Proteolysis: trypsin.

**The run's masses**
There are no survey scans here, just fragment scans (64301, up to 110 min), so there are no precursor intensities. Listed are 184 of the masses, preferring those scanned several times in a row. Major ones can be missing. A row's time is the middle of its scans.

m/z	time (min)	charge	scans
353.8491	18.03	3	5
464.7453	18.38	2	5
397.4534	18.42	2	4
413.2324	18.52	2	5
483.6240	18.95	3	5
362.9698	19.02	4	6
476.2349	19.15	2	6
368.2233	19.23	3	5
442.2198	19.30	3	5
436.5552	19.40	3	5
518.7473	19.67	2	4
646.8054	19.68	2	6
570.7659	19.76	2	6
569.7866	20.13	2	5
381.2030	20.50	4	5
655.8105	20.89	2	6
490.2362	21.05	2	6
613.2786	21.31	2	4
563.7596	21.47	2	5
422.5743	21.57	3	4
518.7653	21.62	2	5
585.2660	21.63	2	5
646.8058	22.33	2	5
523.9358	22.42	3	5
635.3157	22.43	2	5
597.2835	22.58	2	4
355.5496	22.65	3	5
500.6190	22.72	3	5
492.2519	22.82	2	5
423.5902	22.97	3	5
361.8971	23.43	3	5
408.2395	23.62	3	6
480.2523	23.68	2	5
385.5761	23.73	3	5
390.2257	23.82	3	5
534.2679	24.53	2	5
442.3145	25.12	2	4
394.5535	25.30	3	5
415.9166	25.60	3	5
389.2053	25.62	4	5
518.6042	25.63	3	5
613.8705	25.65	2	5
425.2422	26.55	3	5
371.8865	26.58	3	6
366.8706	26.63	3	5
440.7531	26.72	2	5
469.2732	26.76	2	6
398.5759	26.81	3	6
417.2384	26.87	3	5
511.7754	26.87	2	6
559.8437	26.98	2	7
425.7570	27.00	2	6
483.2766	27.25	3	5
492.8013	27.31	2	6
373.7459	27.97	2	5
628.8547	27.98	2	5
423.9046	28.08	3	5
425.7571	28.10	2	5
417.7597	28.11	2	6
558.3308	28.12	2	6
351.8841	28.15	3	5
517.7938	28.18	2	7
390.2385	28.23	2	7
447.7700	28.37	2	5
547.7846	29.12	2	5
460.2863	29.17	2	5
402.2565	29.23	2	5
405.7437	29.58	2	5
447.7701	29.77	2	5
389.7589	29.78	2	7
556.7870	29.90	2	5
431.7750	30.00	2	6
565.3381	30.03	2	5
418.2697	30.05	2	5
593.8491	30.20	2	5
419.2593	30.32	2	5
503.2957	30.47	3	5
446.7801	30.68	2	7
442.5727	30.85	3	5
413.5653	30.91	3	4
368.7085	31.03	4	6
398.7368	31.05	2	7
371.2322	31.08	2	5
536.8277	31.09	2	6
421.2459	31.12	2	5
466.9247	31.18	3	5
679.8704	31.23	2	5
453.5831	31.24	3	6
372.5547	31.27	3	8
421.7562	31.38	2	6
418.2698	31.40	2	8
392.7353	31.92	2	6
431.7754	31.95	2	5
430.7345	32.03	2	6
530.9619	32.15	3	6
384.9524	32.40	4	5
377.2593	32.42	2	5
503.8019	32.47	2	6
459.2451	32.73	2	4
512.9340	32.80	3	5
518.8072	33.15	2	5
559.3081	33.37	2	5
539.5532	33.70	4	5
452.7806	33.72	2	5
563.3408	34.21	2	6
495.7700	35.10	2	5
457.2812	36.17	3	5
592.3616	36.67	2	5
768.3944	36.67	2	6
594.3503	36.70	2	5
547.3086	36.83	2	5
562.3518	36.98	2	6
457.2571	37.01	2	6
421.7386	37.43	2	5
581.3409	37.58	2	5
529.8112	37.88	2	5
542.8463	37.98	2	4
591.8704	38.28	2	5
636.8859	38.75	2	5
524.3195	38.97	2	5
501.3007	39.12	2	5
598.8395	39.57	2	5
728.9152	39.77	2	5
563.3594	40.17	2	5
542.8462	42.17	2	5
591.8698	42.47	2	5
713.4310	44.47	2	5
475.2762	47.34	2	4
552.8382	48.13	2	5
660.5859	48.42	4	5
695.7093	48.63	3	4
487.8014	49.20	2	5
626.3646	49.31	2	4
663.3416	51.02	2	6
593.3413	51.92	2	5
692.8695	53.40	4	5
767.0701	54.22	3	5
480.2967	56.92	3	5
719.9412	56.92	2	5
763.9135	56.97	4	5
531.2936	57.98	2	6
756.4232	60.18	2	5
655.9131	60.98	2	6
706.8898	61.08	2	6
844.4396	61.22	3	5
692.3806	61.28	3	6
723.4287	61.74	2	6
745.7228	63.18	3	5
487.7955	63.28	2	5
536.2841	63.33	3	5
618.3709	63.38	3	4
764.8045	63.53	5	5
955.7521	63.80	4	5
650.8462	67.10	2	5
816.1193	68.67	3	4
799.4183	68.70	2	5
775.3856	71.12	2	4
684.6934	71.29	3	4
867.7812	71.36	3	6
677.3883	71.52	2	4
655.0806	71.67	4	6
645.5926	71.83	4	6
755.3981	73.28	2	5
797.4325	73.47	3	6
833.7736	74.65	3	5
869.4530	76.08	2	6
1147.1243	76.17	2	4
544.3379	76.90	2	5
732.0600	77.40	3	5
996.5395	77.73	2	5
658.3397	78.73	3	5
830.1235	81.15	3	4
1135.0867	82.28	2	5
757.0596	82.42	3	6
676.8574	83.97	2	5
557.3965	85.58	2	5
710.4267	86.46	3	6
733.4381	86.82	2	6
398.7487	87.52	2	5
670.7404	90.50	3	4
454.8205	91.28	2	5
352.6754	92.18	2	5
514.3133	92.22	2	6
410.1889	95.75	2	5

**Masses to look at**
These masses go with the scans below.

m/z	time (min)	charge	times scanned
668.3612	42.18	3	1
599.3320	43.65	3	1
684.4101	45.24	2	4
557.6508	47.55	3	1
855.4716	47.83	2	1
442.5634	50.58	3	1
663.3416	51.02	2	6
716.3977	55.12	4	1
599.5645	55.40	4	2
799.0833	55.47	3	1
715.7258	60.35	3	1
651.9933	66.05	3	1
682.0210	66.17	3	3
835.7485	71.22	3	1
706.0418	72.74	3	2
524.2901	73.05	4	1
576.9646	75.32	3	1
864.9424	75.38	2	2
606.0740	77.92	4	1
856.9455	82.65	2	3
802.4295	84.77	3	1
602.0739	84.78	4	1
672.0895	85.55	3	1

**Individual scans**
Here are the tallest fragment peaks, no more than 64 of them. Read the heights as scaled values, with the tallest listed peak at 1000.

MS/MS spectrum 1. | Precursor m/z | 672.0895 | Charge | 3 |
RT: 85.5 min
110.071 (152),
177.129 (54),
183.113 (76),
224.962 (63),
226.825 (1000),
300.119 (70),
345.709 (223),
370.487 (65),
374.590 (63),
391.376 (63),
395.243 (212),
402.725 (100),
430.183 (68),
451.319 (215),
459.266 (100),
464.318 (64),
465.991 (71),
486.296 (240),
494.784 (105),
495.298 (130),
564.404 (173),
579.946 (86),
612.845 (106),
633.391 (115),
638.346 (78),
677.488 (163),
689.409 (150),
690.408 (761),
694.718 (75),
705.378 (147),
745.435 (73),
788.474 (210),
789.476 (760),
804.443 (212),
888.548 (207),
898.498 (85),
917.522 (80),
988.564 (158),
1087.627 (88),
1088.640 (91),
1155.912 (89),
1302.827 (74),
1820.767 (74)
Matched peaks: 451.32 [y1+ +K(tmtpro)], 564.40 [y2+ +L], 677.49 [y3+ +L], 464.32 [y5++ +HL], 705.38 [b4+], 804.44 [b5+ +V], 917.52 [b6+ +L], 988.56 [b7+ +A], 1087.63 [b8+ +V], 612.85 [b9++ +H], 300.12 [internal-PSD], 110.07 [H immonium], 1088.64 [b8+ isotope]
Assignment: (tmtpro)-TPSDVLAVHLLLK(tmtpro) [98%]

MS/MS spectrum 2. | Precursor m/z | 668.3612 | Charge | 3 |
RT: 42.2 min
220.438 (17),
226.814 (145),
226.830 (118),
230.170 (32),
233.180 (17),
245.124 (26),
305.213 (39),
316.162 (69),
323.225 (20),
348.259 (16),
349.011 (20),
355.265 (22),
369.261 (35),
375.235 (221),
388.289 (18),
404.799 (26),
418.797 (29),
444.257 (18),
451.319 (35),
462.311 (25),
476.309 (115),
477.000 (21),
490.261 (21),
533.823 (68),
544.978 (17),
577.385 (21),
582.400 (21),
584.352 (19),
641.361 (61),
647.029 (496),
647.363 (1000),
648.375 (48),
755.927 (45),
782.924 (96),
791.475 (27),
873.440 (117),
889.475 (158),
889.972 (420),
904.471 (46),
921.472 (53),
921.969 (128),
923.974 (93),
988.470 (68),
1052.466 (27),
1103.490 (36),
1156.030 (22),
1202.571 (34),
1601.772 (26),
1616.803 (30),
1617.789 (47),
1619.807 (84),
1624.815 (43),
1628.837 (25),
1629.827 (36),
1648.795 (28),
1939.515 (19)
Matched peaks: 375.24 [y3+ +LSR], 490.26 [y4+ +D], 1052.47 [y9+], 369.26 [b1++ +(tmtpro)-K(tmtpro)], 418.80 [b2++ +V], 476.31 [b3++ +D], 533.82 [b4++ +D], 584.35 [b5++ +T], 648.38 [b6++ +Q], 1628.84 [b9+ +AM(ox)D], 245.12 [y2-NH3+], 873.44 [y8-CH4SO+], 988.47 [y9-CH4SO+], 1103.49 [y10-CH4SO+], 1202.57 [y11-CH4SO+], 647.03 [p-CH4SO+++], 305.21 [intact tag], 647.36 [p-CH4SO+++ isotope], 1629.83 [b9+ isotope]
Assignment: (tmtpro)-K(tmtpro)VDDTQAM(ox)DLSR [90%]

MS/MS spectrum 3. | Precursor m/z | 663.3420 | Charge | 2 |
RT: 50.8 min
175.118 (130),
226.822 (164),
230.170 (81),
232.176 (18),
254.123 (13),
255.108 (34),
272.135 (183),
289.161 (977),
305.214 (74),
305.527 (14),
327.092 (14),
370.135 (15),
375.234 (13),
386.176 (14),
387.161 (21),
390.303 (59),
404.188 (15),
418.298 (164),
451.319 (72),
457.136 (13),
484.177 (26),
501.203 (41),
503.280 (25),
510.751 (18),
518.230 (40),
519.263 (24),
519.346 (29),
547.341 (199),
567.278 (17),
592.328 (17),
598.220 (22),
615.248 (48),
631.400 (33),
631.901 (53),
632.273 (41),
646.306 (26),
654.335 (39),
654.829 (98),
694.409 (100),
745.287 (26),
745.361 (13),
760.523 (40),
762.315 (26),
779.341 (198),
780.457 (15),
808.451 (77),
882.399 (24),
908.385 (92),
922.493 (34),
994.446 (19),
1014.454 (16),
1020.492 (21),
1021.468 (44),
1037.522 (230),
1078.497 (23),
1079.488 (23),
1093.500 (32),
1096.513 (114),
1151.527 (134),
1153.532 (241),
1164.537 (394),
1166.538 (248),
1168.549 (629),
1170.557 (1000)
Matched peaks: 175.12 [y1+ +R], 289.16 [y2+ +N], 404.19 [y3+ +D], 518.23 [y4+ +N], 632.27 [y5+ +N], 779.34 [y6+ +F], 908.39 [y7+ +E], 418.30 [b1+ +(tmtpro)-L], 547.34 [b2+ +E], 694.41 [b3+ +F], 808.45 [b4+ +N], 922.49 [b5+ +N], 1037.52 [b6+ +D], 272.14 [y2-NH3+], 386.18 [y3-H2O+], 387.16 [y3-NH3+], 501.20 [y4-NH3+], 615.25 [y5-NH3+], 762.32 [y6-NH3+], 1020.49 [b6-NH3+], 390.30 [a1+], 519.35 [a2+], 780.46 [a4+], 654.34 [p-H2O++], 654.83 [p-NH3++], 305.21 [intact tag]
Assignment: (tmtpro)-LEFNNDNR [99%]

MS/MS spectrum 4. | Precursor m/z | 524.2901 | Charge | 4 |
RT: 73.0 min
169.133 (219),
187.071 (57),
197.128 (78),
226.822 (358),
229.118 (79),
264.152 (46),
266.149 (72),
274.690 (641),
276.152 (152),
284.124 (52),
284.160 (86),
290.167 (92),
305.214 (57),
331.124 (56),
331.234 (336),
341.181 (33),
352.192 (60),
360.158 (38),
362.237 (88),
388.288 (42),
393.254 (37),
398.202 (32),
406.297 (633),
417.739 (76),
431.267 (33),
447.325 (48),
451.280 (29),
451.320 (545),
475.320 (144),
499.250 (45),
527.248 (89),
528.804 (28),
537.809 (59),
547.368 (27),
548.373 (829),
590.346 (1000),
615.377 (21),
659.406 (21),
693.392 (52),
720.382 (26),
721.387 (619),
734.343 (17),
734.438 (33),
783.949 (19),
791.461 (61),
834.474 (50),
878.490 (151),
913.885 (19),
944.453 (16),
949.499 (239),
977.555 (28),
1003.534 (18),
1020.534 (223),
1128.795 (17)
Matched peaks: 451.32 [y1+ +K(tmtpro)], 548.37 [y2+ +P], 274.69 [y2++], 734.44 [y4+ +GE], 791.46 [y5+ +G], 878.49 [y6+ +S], 977.56 [y7+ +V], 537.81 [y8++ +P], 362.24 [b1+ +(tmtpro)-G], 475.32 [b2+ +I], 590.35 [b3+ +D], 721.39 [b4+ +M], 834.47 [b5+ +L], 949.50 [b6+ +D], 1020.53 [b7+ +A], 659.41 [y3-H2O+], 528.80 [y8-H2O++], 447.33 [a2+], 693.39 [a4+], 169.13 [internal-PV-CO], 187.07 [internal-DA], 197.13 [internal-PV], 229.12 [internal-ID], 266.15 [internal-PVS-H2O], 284.12 [internal-DAP], 284.16 [internal-PVS], 331.12 [internal-SGGE], 341.18 [internal-PVSG], 360.16 [internal-IDM], 398.20 [internal-PVSGG], 527.25 [internal-PVSGGE], 305.21 [intact tag]
Assignment: (tmtpro)-GIDMLDAPVSGGEPK(tmtpro) [99%]

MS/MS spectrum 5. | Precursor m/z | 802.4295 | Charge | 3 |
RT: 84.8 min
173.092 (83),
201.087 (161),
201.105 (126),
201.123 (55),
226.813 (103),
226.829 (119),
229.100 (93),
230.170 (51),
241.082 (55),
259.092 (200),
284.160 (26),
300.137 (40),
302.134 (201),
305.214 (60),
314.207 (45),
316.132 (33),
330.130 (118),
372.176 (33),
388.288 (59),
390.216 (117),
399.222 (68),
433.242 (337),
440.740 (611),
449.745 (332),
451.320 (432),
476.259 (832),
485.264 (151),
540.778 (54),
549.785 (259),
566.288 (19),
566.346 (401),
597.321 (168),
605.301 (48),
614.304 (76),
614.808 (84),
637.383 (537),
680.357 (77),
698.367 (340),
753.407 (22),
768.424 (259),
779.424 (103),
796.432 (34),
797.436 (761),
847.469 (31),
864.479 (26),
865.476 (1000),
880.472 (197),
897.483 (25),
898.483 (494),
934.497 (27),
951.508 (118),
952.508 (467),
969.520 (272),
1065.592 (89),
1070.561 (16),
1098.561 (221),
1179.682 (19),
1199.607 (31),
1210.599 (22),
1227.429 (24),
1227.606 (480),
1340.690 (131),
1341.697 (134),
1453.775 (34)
Matched peaks: 451.32 [y1+ +K(tmtpro)], 566.35 [y2+ +D], 637.38 [y3+ +A], 768.42 [y4+ +M], 865.48 [y5+ +P], 433.24 [y5++], 952.51 [y6+ +S], 1065.59 [y7+ +L], 597.32 [b2+ +(tmtpro)-YE], 698.37 [b3+ +T], 797.44 [b4+ +V], 898.48 [b5+ +T], 969.52 [b6+ +A], 1098.56 [b7+ +E], 1227.61 [b8+ +E], 1340.69 [b9+ +L], 1453.78 [b10+ +L], 847.47 [y5-H2O+], 934.50 [y6-H2O+], 680.36 [b3-H2O+], 779.42 [b4-H2O+], 880.47 [b5-H2O+], 951.51 [b6-H2O+], 1070.56 [a7+], 1199.61 [a8+], 796.43 [p-H2O+++], 173.09 [internal-TA], 201.09 [internal-AE], 201.11 [internal-PM-CO], 201.12 [internal-TV], 229.10 [internal-PM], 241.08 [internal-EE-H2O], 259.09 [internal-EE], 300.14 [internal-PMA], 302.13 [internal-TAE], 314.21 [internal-LLS], 316.13 [internal-SPM], 330.13 [internal-AEE], 372.18 [internal-EEL], 485.26 [internal-EELL], 305.21 [intact tag], 1341.70 [b9+ isotope]
Assignment: (tmtpro)-YETVTAEELLSPMADK(tmtpro) [99%]

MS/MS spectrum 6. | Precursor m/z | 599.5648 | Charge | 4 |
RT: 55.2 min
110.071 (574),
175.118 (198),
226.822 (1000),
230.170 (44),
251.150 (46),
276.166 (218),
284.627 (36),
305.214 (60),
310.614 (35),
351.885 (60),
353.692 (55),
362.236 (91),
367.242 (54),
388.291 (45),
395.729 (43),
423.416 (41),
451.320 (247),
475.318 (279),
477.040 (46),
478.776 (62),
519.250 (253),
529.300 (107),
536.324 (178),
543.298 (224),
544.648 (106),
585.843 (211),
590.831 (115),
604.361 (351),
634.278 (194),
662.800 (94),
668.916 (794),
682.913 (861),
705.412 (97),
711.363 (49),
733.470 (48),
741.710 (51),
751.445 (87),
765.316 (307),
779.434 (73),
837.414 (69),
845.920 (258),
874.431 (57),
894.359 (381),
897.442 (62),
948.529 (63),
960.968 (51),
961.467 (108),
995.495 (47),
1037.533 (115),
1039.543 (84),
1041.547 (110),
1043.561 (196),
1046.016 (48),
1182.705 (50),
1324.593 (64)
Matched peaks: 175.12 [y1+ +R], 276.17 [y2+ +T], 519.25 [y4+ +NE], 634.28 [y5+ +D], 765.32 [y6+ +M], 894.36 [y7+ +E], 1324.59 [y11+], 662.80 [y11++], 845.92 [y14++ +PLR], 960.97 [y16++ +ET], 362.24 [b1+ +(tmtpro)-G], 475.32 [b2+ +L], 604.36 [b3+ +E], 705.41 [b4+ +T], 536.32 [b7++ +PLR], 682.91 [b10++ +PPV], 751.45 [b11++ +H], 367.24 [internal-PLR], 110.07 [H immonium], 305.21 [intact tag], 961.47 [y16++ isotope]
Assignment: (tmtpro)-GLETPLRPPVHEMDNETR [99%]

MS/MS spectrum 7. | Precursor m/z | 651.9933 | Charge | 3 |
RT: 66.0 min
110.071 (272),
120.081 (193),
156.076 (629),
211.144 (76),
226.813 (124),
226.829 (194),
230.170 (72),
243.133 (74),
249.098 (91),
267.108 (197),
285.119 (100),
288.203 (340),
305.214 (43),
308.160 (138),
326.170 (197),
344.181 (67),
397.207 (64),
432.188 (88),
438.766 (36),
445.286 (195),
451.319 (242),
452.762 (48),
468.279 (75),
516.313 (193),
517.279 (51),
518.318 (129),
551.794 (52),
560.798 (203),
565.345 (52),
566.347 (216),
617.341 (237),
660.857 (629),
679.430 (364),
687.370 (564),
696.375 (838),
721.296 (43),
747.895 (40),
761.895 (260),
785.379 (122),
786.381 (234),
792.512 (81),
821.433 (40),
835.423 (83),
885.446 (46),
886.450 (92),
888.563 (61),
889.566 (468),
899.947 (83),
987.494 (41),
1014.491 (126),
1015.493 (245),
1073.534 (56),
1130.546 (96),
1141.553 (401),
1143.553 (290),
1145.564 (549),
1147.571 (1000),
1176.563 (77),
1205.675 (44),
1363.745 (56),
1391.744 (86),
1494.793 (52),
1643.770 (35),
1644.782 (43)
Matched peaks: 156.08 [y1+ +H], 285.12 [y2+ +E], 432.19 [y3+ +F], 721.30 [y6+ +SAM], 452.76 [b5++], 517.28 [b6++ +E], 560.80 [b7++ +S], 617.34 [b8++ +I], 660.86 [b9++ +S], 1391.74 [b10+ +A], 696.38 [b10++], 761.90 [b11++ +M], 835.42 [b12++ +F], 899.95 [b13++ +E], 267.11 [y2-H2O+], 551.79 [b7-H2O++], 687.37 [b10-H2O++], 1363.75 [a10+], 110.07 [H immonium], 120.08 [F immonium], 305.21 [intact tag]
Assignment: (tmtpro)-RISNEESISAMFEH [99%]

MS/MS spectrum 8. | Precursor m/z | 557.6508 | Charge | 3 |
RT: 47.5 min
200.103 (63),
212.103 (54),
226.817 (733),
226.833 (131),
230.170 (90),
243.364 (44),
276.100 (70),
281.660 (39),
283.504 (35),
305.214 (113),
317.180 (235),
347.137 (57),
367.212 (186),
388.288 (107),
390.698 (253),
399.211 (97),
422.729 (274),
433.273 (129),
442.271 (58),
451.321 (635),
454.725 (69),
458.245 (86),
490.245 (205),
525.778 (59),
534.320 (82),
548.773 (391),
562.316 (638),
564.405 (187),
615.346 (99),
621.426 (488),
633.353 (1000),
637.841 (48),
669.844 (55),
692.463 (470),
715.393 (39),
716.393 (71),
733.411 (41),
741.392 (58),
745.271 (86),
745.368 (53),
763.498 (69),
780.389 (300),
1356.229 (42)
Matched peaks: 451.32 [y1+ +K(tmtpro)], 564.41 [y2+ +L], 621.43 [y3+ +G], 692.46 [y4+ +A], 763.50 [y5+ +A], 433.27 [b2+ +(tmtpro)-GA], 562.32 [b3+ +E], 633.35 [b4+ +A], 780.39 [b5+ +M(ox)], 615.35 [b4-H2O+], 716.39 [b5-CH4SO+], 534.32 [a3+], 200.10 [internal-QA], 276.10 [internal-M(ox)Q], 347.14 [internal-AM(ox)Q], 305.21 [intact tag]
Assignment: (tmtpro)-GAEAM(ox)QAAGLK(tmtpro) [99%]

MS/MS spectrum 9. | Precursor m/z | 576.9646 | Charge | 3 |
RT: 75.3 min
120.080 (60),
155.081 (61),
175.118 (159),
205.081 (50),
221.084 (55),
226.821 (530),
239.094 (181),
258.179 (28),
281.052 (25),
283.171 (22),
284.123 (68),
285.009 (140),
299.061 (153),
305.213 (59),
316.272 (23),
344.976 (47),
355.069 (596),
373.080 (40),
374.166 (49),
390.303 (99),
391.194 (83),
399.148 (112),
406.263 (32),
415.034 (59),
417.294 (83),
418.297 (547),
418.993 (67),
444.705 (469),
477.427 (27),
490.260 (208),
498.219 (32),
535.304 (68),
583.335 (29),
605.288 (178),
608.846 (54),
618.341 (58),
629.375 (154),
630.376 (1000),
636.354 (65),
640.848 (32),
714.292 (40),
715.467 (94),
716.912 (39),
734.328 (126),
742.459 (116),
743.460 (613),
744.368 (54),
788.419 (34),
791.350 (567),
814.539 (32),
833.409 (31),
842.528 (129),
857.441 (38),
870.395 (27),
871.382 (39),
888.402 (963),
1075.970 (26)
Matched peaks: 205.08 [y2+ +DA], 833.41 [y7+], 406.26 [b1+ +(tmtpro)-T], 535.30 [b2+ +E], 636.35 [b3+ +T], 583.34 [b7++], 640.85 [b8++ +D], 618.34 [b3-H2O+], 120.08 [F immonium], 305.21 [intact tag]
Assignment: (tmtpro)-TETM(ox)ILRDPFDA [90%]
Likely co-fragmented peptide: (tmtpro)-LPDLVPGEDVTDR, charge 3, m/z 577.31; its peaks: 175.12 [y1+], 391.19 [y3+], 490.26 [y4+], 605.29 [y5+], 630.38 [b3+], 734.33 [y6+], 743.46 [b4+], 791.35 [y7+], 842.53 [b5+], 888.40 [y8+]

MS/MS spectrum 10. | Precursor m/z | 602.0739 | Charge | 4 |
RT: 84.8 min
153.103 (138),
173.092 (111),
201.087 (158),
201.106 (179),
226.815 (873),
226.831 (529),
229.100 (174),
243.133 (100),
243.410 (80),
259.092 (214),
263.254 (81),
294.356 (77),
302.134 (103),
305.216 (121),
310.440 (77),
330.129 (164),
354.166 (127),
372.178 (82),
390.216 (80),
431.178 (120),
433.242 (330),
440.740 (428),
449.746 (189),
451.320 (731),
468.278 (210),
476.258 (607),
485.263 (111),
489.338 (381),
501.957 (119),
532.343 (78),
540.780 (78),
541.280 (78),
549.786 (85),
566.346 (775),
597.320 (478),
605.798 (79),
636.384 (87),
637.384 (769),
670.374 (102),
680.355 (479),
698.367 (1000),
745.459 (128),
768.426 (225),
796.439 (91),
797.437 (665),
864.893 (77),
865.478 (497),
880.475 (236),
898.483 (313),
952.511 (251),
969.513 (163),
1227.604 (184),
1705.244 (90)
The same neutral mass as scan 5, at another charge and at about the same time. Recurring here: scan 5's b8+, y1+, y2+, y3+, y4+, y5+, y5++ and y6+.
Matched peaks: 451.32 [y1+ +K(tmtpro)], 566.35 [y2+ +D], 637.38 [y3+ +A], 768.43 [y4+ +M], 865.48 [y5+ +P], 433.24 [y5++], 952.51 [y6+ +S], 468.28 [b1+ +(tmtpro)-Y], 597.32 [b2+ +E], 698.37 [b3+ +T], 797.44 [b4+ +V], 898.48 [b5+ +T], 969.51 [b6+ +A], 1227.60 [b8+ +EE], 680.36 [b3-H2O+], 880.48 [b5-H2O+], 670.37 [a3+], 173.09 [internal-TA], 201.09 [internal-AE], 201.11 [internal-PM-CO], 229.10 [internal-PM], 243.13 [internal-EL], 259.09 [internal-EE], 302.13 [internal-TAE], 330.13 [internal-AEE], 354.17 [internal-EEL-H2O], 372.18 [internal-EEL], 431.18 [internal-TAEE], 485.26 [internal-EELL], 305.22 [intact tag]
Assignment: (tmtpro)-YETVTAEELLSPMADK(tmtpro) [99%]

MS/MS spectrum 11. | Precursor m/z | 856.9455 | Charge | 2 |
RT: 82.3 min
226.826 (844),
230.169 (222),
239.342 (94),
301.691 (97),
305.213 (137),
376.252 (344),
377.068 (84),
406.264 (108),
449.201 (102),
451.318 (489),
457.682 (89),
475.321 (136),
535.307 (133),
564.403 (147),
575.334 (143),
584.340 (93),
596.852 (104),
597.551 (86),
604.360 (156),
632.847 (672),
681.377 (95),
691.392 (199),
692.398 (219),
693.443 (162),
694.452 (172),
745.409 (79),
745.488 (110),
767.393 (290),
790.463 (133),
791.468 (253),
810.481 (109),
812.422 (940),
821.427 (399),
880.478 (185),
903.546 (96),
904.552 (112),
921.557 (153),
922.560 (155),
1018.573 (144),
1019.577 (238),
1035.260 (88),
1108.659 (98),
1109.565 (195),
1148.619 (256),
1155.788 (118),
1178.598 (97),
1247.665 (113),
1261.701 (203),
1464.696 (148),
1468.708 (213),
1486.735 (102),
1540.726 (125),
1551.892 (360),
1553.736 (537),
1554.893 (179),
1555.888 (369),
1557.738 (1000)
Compared with scan 9, the neutral mass is about 16.00 Da lighter. The peaks in common include that scan's b1+ and b2+. Shifted by that mass, divided by the ion's charge: that scan's b7++ to 575.33, b8++ to 632.85.
Matched peaks: 449.20 [y4+], 1178.60 [y10+], 406.26 [b1+ +(tmtpro)-T], 535.31 [b2+ +E], 767.39 [b4+ +TM], 880.48 [b5+ +I], 575.33 [b7++ +LR], 632.85 [b8++ +D], 681.38 [b9++ +P], 812.42 [b11++ +FD], 1247.67 [b8-NH3+], 305.21 [intact tag]
Assignment: (tmtpro)-TETMILRDPFDA [99%]

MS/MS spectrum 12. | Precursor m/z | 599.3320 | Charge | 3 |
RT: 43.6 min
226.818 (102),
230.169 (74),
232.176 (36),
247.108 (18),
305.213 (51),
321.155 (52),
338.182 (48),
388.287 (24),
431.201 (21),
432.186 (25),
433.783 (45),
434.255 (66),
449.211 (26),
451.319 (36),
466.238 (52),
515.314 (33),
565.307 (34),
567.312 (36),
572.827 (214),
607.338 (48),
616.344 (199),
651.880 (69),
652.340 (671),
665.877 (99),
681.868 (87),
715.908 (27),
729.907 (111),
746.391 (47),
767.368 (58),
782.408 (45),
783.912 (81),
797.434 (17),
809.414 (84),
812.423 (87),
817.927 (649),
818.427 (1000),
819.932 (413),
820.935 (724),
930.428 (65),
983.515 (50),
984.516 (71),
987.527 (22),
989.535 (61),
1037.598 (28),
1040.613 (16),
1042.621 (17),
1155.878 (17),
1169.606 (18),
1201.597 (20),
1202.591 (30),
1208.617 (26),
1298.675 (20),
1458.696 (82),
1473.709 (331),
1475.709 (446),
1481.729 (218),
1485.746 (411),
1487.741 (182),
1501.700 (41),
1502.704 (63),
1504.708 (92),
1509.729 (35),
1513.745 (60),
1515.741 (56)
Matched peaks: 338.18 [y2+ +YR], 466.24 [y3+ +Q], 565.31 [y4+ +V], 652.34 [y5+ +S], 767.37 [y6+ +D], 930.43 [y7+ +Y], 681.87 [y8++ +K(tmtpro)], 434.26 [b1+ +(tmtpro)-E], 433.78 [b2++ +K(tmtpro)], 515.31 [b3++ +Y], 572.83 [b4++ +D], 616.34 [b5++ +S], 665.88 [b6++ +V], 729.91 [b7++ +Q], 321.16 [y2-NH3+], 449.21 [y3-NH3+], 607.34 [b5-H2O++], 305.21 [intact tag]
Assignment: (tmtpro)-EK(tmtpro)YDSVQYR [99%]

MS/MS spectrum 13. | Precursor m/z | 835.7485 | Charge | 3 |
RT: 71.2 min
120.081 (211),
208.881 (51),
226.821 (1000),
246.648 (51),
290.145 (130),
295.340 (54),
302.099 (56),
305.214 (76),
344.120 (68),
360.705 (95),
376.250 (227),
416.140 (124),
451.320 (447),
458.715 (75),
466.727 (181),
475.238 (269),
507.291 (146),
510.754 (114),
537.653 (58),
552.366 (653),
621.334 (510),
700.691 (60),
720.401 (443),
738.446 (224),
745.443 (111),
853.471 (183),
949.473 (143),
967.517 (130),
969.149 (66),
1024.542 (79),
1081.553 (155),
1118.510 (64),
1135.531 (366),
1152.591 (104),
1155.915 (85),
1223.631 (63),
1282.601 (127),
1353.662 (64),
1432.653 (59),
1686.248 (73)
Matched peaks: 451.32 [y1+ +K(tmtpro)], 552.37 [y2+ +T], 738.45 [y3+ +W], 853.47 [y4+ +D], 967.52 [y5+ +N], 1024.54 [y6+ +G], 1081.55 [y7+ +G], 1152.59 [y8+ +A], 1223.63 [y9+ +A], 376.25 [b1+ +(tmtpro)-A], 507.29 [b2+ +M], 621.33 [b3+ +N], 720.40 [b4+ +V], 949.47 [b6+ +ND], 1135.53 [b8+ +AD], 1282.60 [b9+ +F], 1118.51 [b8-NH3+], 302.10 [internal-DAD], 344.12 [internal-GGND], 416.14 [internal-NDAD], 120.08 [F immonium], 305.21 [intact tag]
Assignment: (tmtpro)-AMNVNDADFAAGGNDWTK(tmtpro) [99%]

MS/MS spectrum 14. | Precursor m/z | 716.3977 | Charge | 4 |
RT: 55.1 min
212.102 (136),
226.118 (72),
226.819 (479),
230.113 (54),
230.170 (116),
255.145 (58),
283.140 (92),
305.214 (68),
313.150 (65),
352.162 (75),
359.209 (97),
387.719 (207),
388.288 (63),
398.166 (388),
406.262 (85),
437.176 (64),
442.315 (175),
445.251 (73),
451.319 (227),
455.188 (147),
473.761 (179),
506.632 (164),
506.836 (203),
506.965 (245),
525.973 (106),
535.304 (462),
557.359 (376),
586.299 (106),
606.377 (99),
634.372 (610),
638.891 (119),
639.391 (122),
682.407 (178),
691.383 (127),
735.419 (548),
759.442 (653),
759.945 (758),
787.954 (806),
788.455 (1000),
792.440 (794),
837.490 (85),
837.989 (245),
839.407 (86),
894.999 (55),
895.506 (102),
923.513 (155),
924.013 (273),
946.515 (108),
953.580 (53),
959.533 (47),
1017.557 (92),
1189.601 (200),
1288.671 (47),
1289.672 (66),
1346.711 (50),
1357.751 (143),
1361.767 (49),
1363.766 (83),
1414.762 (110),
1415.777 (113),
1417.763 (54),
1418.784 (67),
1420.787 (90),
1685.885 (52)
Matched peaks: 451.32 [y1+ +K(tmtpro)], 442.32 [y2++ +K(tmtpro)], 506.84 [y3++ +E], 557.36 [y4++ +T], 638.89 [y5++ +Y], 682.41 [y6++ +S], 759.44 [y8++ +PG], 506.63 [y8+++], 787.95 [y9++ +G], 837.49 [y10++ +V], 895.00 [y11++ +D], 923.51 [y12++ +G], 406.26 [b1+ +(tmtpro)-T], 535.30 [b2+ +E], 634.37 [b3+ +V], 735.42 [b4+ +T], 792.44 [b5+ +G], 946.52 [b7+ +PG], 1017.56 [b8+ +A], 1189.60 [b10+ +GD], 1288.67 [b11+ +V], 606.38 [a3+], 212.10 [internal-GPG], 226.12 [internal-PGA], 283.14 [internal-GPGA], 313.15 [internal-TGPG], 398.17 [internal-PGAGD], 305.21 [intact tag], 506.97 [y8+++ isotope], 639.39 [y5++ isotope], 759.95 [y8++ isotope], 788.46 [y9++ isotope], 895.51 [y11++ isotope], 924.01 [y12++ isotope], 1289.67 [b11+ isotope]
Assignment: (tmtpro)-TEVTGPGAGDVGPGSYTEK(tmtpro)K(tmtpro) [99%]

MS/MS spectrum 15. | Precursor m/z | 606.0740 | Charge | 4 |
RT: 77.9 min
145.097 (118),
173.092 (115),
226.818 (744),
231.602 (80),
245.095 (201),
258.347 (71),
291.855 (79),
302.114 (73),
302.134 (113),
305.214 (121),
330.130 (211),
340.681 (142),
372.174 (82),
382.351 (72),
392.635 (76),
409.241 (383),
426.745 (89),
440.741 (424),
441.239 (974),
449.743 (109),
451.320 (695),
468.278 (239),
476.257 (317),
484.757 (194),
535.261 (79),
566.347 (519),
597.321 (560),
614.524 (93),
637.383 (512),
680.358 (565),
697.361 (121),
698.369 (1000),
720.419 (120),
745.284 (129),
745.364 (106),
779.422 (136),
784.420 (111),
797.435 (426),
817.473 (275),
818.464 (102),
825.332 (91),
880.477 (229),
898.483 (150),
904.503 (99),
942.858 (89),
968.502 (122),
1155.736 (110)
Compared with scan 5, this peptide measures about 16.00 Da heavier. Shared peaks include that scan's b2+, b3+, b4+, b5+, y1+, y2+ and y3+. Moved by the same mass, divided by the ion's charge: scan 5's y4+ to 784.42, y5++ to 441.24, y6+ to 968.50.
Matched peaks: 451.32 [y1+ +K(tmtpro)], 566.35 [y2+ +D], 637.38 [y3+ +A], 784.42 [y4+ +M(ox)], 441.24 [y5++ +P], 968.50 [y6+ +S], 484.76 [y6++], 468.28 [b1+ +(tmtpro)-Y], 597.32 [b2+ +E], 698.37 [b3+ +T], 797.44 [b4+ +V], 898.48 [b5+ +T], 720.42 [y4-CH4SO+], 817.47 [y5-CH4SO+], 409.24 [y5-CH4SO++], 904.50 [y6-CH4SO+], 680.36 [b3-H2O+], 779.42 [b4-H2O+], 880.48 [b5-H2O+], 145.10 [internal-TA-CO], 173.09 [internal-TA], 245.10 [internal-PM(ox)], 302.13 [internal-TAE], 330.13 [internal-AEE], 372.17 [internal-EEL], 305.21 [intact tag]
Assignment: (tmtpro)-YETVTAEELLSPM(ox)ADK(tmtpro) [99%]

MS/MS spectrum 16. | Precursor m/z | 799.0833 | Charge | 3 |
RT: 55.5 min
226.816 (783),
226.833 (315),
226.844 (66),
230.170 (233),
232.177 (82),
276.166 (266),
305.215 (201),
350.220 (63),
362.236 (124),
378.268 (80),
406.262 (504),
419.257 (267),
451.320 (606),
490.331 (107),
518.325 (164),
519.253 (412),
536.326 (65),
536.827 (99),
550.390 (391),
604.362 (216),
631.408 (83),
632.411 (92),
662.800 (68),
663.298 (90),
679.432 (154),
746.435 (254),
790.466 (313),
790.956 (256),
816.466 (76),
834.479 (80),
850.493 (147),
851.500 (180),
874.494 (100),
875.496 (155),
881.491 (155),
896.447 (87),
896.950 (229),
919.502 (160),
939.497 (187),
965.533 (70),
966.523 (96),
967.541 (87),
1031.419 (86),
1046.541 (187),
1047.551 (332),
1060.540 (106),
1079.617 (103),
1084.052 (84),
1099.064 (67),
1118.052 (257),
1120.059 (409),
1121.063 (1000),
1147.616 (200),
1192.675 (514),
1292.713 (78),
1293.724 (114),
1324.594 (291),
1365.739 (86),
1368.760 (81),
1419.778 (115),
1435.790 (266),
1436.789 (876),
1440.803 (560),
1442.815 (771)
The same neutral mass as scan 6, in a different charge state and at about the same time. Shared peaks include scan 6's b1+, b3+, b7++, y2+, y4+, y11+ and y11++.
Matched peaks: 276.17 [y2+ +TR], 519.25 [y4+ +NE], 1031.42 [y8+], 1324.59 [y11+ +PPV], 662.80 [y11++], 896.45 [y15++], 362.24 [b1+ +(tmtpro)-G], 604.36 [b3+ +LE], 536.33 [b7++], 881.49 [b13++], 1060.54 [b16++ +DNE], 305.22 [intact tag], 663.30 [y11++ isotope]
Assignment: (tmtpro)-GLETPLRPPVHEMDNETR [90%]
Likely co-fragmented peptide: (tmtpro)-NVLDQGDVK(tmtpro), charge 2, m/z 798.47; its peaks: 451.32 [y1+], 518.33 [b2+], 550.39 [y2+], 631.41 [b3+], 746.44 [b4+], 850.49 [y5+], 874.49 [b5+], 1046.54 [b7+]

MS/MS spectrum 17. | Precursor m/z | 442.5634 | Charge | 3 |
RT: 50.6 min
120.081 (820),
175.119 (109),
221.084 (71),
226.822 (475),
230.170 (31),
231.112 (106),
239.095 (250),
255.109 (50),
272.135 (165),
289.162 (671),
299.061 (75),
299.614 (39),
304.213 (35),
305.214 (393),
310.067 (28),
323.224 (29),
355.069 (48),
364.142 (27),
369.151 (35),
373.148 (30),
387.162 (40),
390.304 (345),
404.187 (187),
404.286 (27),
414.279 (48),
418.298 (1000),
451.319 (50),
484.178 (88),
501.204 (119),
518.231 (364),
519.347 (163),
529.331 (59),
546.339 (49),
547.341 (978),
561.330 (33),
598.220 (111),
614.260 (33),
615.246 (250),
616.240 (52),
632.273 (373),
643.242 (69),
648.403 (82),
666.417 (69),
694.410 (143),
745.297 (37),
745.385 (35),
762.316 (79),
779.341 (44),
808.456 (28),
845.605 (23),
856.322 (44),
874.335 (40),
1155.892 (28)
Same neutral mass as scan 3, at another charge and at about the same time. Recurring here: that scan's b3+, b4+, y1+, y2+, y3+, y4+, y5+ and y6+.
Matched peaks: 175.12 [y1+ +R], 289.16 [y2+ +N], 404.19 [y3+ +D], 518.23 [y4+ +N], 632.27 [y5+ +N], 779.34 [y6+ +F], 418.30 [b1+ +(tmtpro)-L], 547.34 [b2+ +E], 694.41 [b3+ +F], 808.46 [b4+ +N], 272.14 [y2-NH3+], 387.16 [y3-NH3+], 501.20 [y4-NH3+], 614.26 [y5-H2O+], 615.25 [y5-NH3+], 762.32 [y6-NH3+], 529.33 [b2-H2O+], 390.30 [a1+], 519.35 [a2+], 666.42 [a3+], 120.08 [F immonium], 305.21 [intact tag]
Assignment: (tmtpro)-LEFNNDNR [99%]

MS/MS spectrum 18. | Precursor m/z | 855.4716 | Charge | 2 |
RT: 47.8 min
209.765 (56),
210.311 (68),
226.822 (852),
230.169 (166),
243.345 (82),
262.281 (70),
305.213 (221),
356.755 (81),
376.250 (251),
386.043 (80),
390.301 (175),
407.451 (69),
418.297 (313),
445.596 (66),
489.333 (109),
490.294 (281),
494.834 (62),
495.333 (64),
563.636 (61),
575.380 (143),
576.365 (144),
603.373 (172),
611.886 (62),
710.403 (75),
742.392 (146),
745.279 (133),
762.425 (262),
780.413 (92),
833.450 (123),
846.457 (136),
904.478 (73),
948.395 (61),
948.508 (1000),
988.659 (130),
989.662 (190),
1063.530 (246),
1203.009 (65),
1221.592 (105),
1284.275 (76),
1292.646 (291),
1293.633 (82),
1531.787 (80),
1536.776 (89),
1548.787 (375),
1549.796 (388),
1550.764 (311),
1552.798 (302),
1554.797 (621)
Matched peaks: 948.51 [y9+], 1063.53 [y10+ +N(deam)], 1221.59 [y12+ +SA], 1292.65 [y13+ +A], 418.30 [b1+ +(tmtpro)-I], 489.33 [b2+ +A], 576.37 [b3+ +S], 762.43 [b5+ +AN(deam)], 390.30 [a1+], 846.46 [p-H2O++], 305.21 [intact tag]
Assignment: (tmtpro)-IASAN(deam)QVTTGVTSR [60%]

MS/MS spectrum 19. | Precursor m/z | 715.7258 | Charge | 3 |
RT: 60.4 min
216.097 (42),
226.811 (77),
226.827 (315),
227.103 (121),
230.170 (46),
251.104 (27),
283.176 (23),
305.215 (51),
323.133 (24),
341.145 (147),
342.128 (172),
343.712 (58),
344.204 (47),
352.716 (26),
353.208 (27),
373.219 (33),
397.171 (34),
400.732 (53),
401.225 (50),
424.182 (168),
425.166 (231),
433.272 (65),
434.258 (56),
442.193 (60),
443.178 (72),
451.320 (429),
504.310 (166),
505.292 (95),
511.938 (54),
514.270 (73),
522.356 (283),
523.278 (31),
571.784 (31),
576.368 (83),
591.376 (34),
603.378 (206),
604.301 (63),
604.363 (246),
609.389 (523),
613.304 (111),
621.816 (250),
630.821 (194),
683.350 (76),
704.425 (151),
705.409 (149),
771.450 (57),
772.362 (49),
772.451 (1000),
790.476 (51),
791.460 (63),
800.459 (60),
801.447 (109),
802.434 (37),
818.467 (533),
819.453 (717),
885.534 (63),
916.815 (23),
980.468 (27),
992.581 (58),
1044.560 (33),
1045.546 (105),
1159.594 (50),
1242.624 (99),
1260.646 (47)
Matched peaks: 451.32 [y1+ +K(tmtpro)], 522.36 [y2+ +A], 609.39 [y3+ +S], 772.45 [y4+ +Y], 885.53 [y5+ +I], 433.27 [b1+ +(tmtpro)-Q], 504.31 [b2+ +A], 603.38 [b3+ +V], 704.43 [b4+ +T], 819.45 [b5+ +N(deam)], 1045.55 [b7+ +PE], 1159.59 [b8+ +N], 1260.65 [b9+ +T], 591.38 [y3-H2O+], 801.45 [b5-H2O+], 1242.62 [b9-H2O+], 791.46 [a5+], 216.10 [internal-NT], 227.10 [internal-PE], 251.10 [internal-YS], 323.13 [internal-PEN-H2O], 341.15 [internal-PEN], 342.13 [internal-N(deam)PE], 442.19 [internal-PENT], 443.18 [internal-TN(deam)PE], 305.22 [intact tag]
Assignment: (tmtpro)-QAVTN(deam)PENTIYSAK(tmtpro) [70%]; else (tmtpro)-Q(deam)AVTNPENTIYSAK(tmtpro) [10%]; else (tmtpro)-QAVTNPEN(deam)TIYSAK(tmtpro) [10%]

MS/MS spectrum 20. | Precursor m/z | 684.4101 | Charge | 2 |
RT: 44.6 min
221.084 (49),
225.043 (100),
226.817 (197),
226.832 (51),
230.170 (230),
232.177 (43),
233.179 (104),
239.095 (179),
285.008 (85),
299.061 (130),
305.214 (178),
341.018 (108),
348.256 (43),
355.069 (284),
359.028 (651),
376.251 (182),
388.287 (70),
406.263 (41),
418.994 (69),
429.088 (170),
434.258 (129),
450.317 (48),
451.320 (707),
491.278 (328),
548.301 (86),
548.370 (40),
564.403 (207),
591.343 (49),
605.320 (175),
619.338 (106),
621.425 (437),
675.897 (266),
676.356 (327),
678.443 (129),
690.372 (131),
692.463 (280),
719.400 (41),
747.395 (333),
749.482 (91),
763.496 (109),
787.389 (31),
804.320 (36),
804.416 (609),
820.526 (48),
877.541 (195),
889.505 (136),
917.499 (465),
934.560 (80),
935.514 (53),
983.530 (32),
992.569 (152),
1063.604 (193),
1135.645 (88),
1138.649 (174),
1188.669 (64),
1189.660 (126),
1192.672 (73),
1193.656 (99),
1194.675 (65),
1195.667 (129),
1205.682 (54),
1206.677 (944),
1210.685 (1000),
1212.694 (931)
Matched peaks: 451.32 [y1+ +K(tmtpro)], 564.40 [y2+ +I], 621.43 [y3+ +G], 692.46 [y4+ +A], 763.50 [y5+ +A], 877.54 [y6+ +N], 992.57 [y7+ +D], 376.25 [b1+ +(tmtpro)-A], 491.28 [b2+ +D], 605.32 [b3+ +N], 676.36 [b4+ +A], 747.40 [b5+ +A], 804.42 [b6+ +G], 917.50 [b7+ +I], 787.39 [b6-NH3+], 348.26 [a1+], 719.40 [a5+], 889.51 [a7+], 675.90 [p-NH3++], 305.21 [intact tag]
Assignment: (tmtpro)-ADNAAGIK(tmtpro) [99%]
Likely co-fragmented peptide: (tmtpro)-ENAANIK(tmtpro), charge 2, m/z 684.41; its peaks: 548.30 [b2+], 619.34 [b3+], 678.44 [y3+], 690.37 [b4+], 749.48 [y4+], 820.53 [y5+], 934.56 [y6+]

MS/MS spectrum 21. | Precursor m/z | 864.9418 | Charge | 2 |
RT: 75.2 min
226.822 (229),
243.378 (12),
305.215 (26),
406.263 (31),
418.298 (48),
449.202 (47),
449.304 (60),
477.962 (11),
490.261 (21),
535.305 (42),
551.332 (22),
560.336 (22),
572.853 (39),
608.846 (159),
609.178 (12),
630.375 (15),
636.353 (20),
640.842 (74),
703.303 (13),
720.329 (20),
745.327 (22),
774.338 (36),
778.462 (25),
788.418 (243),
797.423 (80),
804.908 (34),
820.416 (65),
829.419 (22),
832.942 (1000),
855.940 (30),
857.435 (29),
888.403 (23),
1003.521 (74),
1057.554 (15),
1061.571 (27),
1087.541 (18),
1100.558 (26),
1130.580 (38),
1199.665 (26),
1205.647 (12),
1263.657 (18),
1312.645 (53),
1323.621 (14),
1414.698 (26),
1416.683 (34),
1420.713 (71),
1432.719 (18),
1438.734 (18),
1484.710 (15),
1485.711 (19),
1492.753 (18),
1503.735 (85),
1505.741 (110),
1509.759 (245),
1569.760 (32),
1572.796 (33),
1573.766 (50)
Same neutral mass as scan 9, in a different charge state and at about the same time. The peaks in common include that scan's b1+, b2+, b3+ and b8++.
Matched peaks: 449.20 [y4+], 720.33 [y6+ +RD], 1323.62 [y11+], 406.26 [b1+ +(tmtpro)-T], 535.31 [b2+ +E], 636.35 [b3+ +T], 640.84 [b8++], 820.42 [b11++ +PFD], 703.30 [y6-NH3+], 1130.58 [y10-CH4SO+], 1263.66 [b8-NH3+], 832.94 [p-CH4SO++], 855.94 [p-H2O++], 305.22 [intact tag]
Assignment: (tmtpro)-TETM(ox)ILRDPFDA [90%]
Likely co-fragmented peptide: (tmtpro)-LPDLVPGEDVTDR, charge 2, m/z 865.47; its peaks: 490.26 [y4+], 630.38 [b3+], 888.40 [y8+], 1100.56 [y10+]

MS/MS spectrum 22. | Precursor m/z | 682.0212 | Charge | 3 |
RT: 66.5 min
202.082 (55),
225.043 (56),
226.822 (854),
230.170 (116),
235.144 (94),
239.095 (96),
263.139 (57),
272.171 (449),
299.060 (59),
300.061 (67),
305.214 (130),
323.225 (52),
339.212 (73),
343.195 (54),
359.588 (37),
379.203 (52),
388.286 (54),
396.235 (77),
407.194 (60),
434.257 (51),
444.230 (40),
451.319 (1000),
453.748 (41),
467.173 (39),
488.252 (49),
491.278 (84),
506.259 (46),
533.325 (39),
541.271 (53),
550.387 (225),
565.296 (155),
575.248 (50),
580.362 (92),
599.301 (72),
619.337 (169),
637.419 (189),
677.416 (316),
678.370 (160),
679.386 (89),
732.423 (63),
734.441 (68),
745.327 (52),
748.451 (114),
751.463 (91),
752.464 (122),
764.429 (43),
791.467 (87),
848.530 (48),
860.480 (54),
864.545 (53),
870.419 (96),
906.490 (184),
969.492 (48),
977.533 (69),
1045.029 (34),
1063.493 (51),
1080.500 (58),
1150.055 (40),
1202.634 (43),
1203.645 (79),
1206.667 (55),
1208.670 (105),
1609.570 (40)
Matched peaks: 451.32 [y1+ +K(tmtpro)], 580.36 [y2+ +E], 677.42 [y3+ +P], 339.21 [y3++], 396.24 [y4++ +N], 434.26 [b1+ +(tmtpro)-E], 565.30 [b2+ +M], 678.37 [b3+ +L], 791.47 [b4+ +L], 906.49 [b5+ +D], 977.53 [b6+ +A], 305.21 [intact tag]
Assignment: (tmtpro)-EMLLDAM(ox)ENPEK(tmtpro) [99%]

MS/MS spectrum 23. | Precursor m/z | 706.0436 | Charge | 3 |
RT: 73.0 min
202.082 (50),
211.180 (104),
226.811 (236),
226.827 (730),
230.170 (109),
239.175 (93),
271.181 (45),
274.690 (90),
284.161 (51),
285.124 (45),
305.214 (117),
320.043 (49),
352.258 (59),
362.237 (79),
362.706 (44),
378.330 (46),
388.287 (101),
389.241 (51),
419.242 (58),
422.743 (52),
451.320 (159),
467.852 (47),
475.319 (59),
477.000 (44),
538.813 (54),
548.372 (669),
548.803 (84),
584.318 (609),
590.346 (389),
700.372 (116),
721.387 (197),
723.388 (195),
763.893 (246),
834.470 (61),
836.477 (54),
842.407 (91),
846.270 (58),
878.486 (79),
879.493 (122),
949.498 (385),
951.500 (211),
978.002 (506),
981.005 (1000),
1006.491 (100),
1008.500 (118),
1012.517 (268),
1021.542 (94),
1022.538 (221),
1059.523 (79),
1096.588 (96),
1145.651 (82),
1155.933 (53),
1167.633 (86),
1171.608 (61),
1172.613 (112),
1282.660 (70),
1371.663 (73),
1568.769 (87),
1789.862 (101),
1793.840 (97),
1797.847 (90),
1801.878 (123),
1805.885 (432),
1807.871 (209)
Against scan 4, this peptide measures about 21.98 Da heavier. The peaks in common include that scan's b2+, b3+, b4+, b5+, b6+, y1+, y2+ and y2++. Shifted by that mass, divided by the ion's charge: scan 4's y8++ to 548.80.
Matched peaks: 451.32 [y1+ +K(tmtpro)], 548.37 [y2+ +P], 274.69 [y2++], 1096.59 [y8+], 548.80 [y8++], 1167.63 [y9+ +A], 584.32 [y9++], 1282.66 [y10+ +D], 763.89 [y12++ +ML], 362.24 [b1+ +(tmtpro)-G], 475.32 [b2+ +I], 590.35 [b3+ +D], 721.39 [b4+ +M], 834.47 [b5+ +L], 949.50 [b6+ +D], 1568.77 [b13+], 700.37 [p-NH3+++], 202.08 [internal-SGG], 284.16 [internal-PVS], 305.21 [intact tag]
Assignment: (tmtpro)-GIDMLDAPVSGGEPK(tmtpro) plus a sodium ion in place of a proton (+21.982 Da), site not determined [90%]

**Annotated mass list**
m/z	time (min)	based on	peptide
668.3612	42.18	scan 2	(tmtpro)-K(tmtpro)VDDTQAM(ox)DLSR
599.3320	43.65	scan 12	(tmtpro)-EK(tmtpro)YDSVQYR
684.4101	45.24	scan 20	(tmtpro)-ADNAAGIK(tmtpro)
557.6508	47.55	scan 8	(tmtpro)-GAEAM(ox)QAAGLK(tmtpro)
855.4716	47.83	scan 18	(tmtpro)-IASAN(deam)QVTTGVTSR (uncertain)
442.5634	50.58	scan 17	(tmtpro)-LEFNNDNR
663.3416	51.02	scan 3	(tmtpro)-LEFNNDNR
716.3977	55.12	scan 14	(tmtpro)-TEVTGPGAGDVGPGSYTEK(tmtpro)K(tmtpro)
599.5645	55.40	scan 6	(tmtpro)-GLETPLRPPVHEMDNETR
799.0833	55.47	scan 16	(tmtpro)-GLETPLRPPVHEMDNETR
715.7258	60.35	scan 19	(tmtpro)-QAVTN(deam)PENTIYSAK(tmtpro) (site uncertain)
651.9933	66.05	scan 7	(tmtpro)-RISNEESISAMFEH
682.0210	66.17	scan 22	(tmtpro)-EMLLDAM(ox)ENPEK(tmtpro)
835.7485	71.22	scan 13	(tmtpro)-AMNVNDADFAAGGNDWTK(tmtpro)
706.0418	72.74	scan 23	(tmtpro)-GIDMLDAPVSGGEPK(tmtpro) plus a sodium ion in place of a proton (+21.982 Da), site not determined
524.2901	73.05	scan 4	(tmtpro)-GIDMLDAPVSGGEPK(tmtpro)
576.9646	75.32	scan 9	(tmtpro)-TETM(ox)ILRDPFDA
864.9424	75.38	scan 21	(tmtpro)-TETM(ox)ILRDPFDA
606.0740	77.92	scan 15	(tmtpro)-YETVTAEELLSPM(ox)ADK(tmtpro)
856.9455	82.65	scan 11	(tmtpro)-TETMILRDPFDA
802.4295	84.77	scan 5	(tmtpro)-YETVTAEELLSPMADK(tmtpro)
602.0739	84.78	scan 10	(tmtpro)-YETVTAEELLSPMADK(tmtpro)
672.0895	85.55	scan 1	(tmtpro)-TPSDVLAVHLLLK(tmtpro)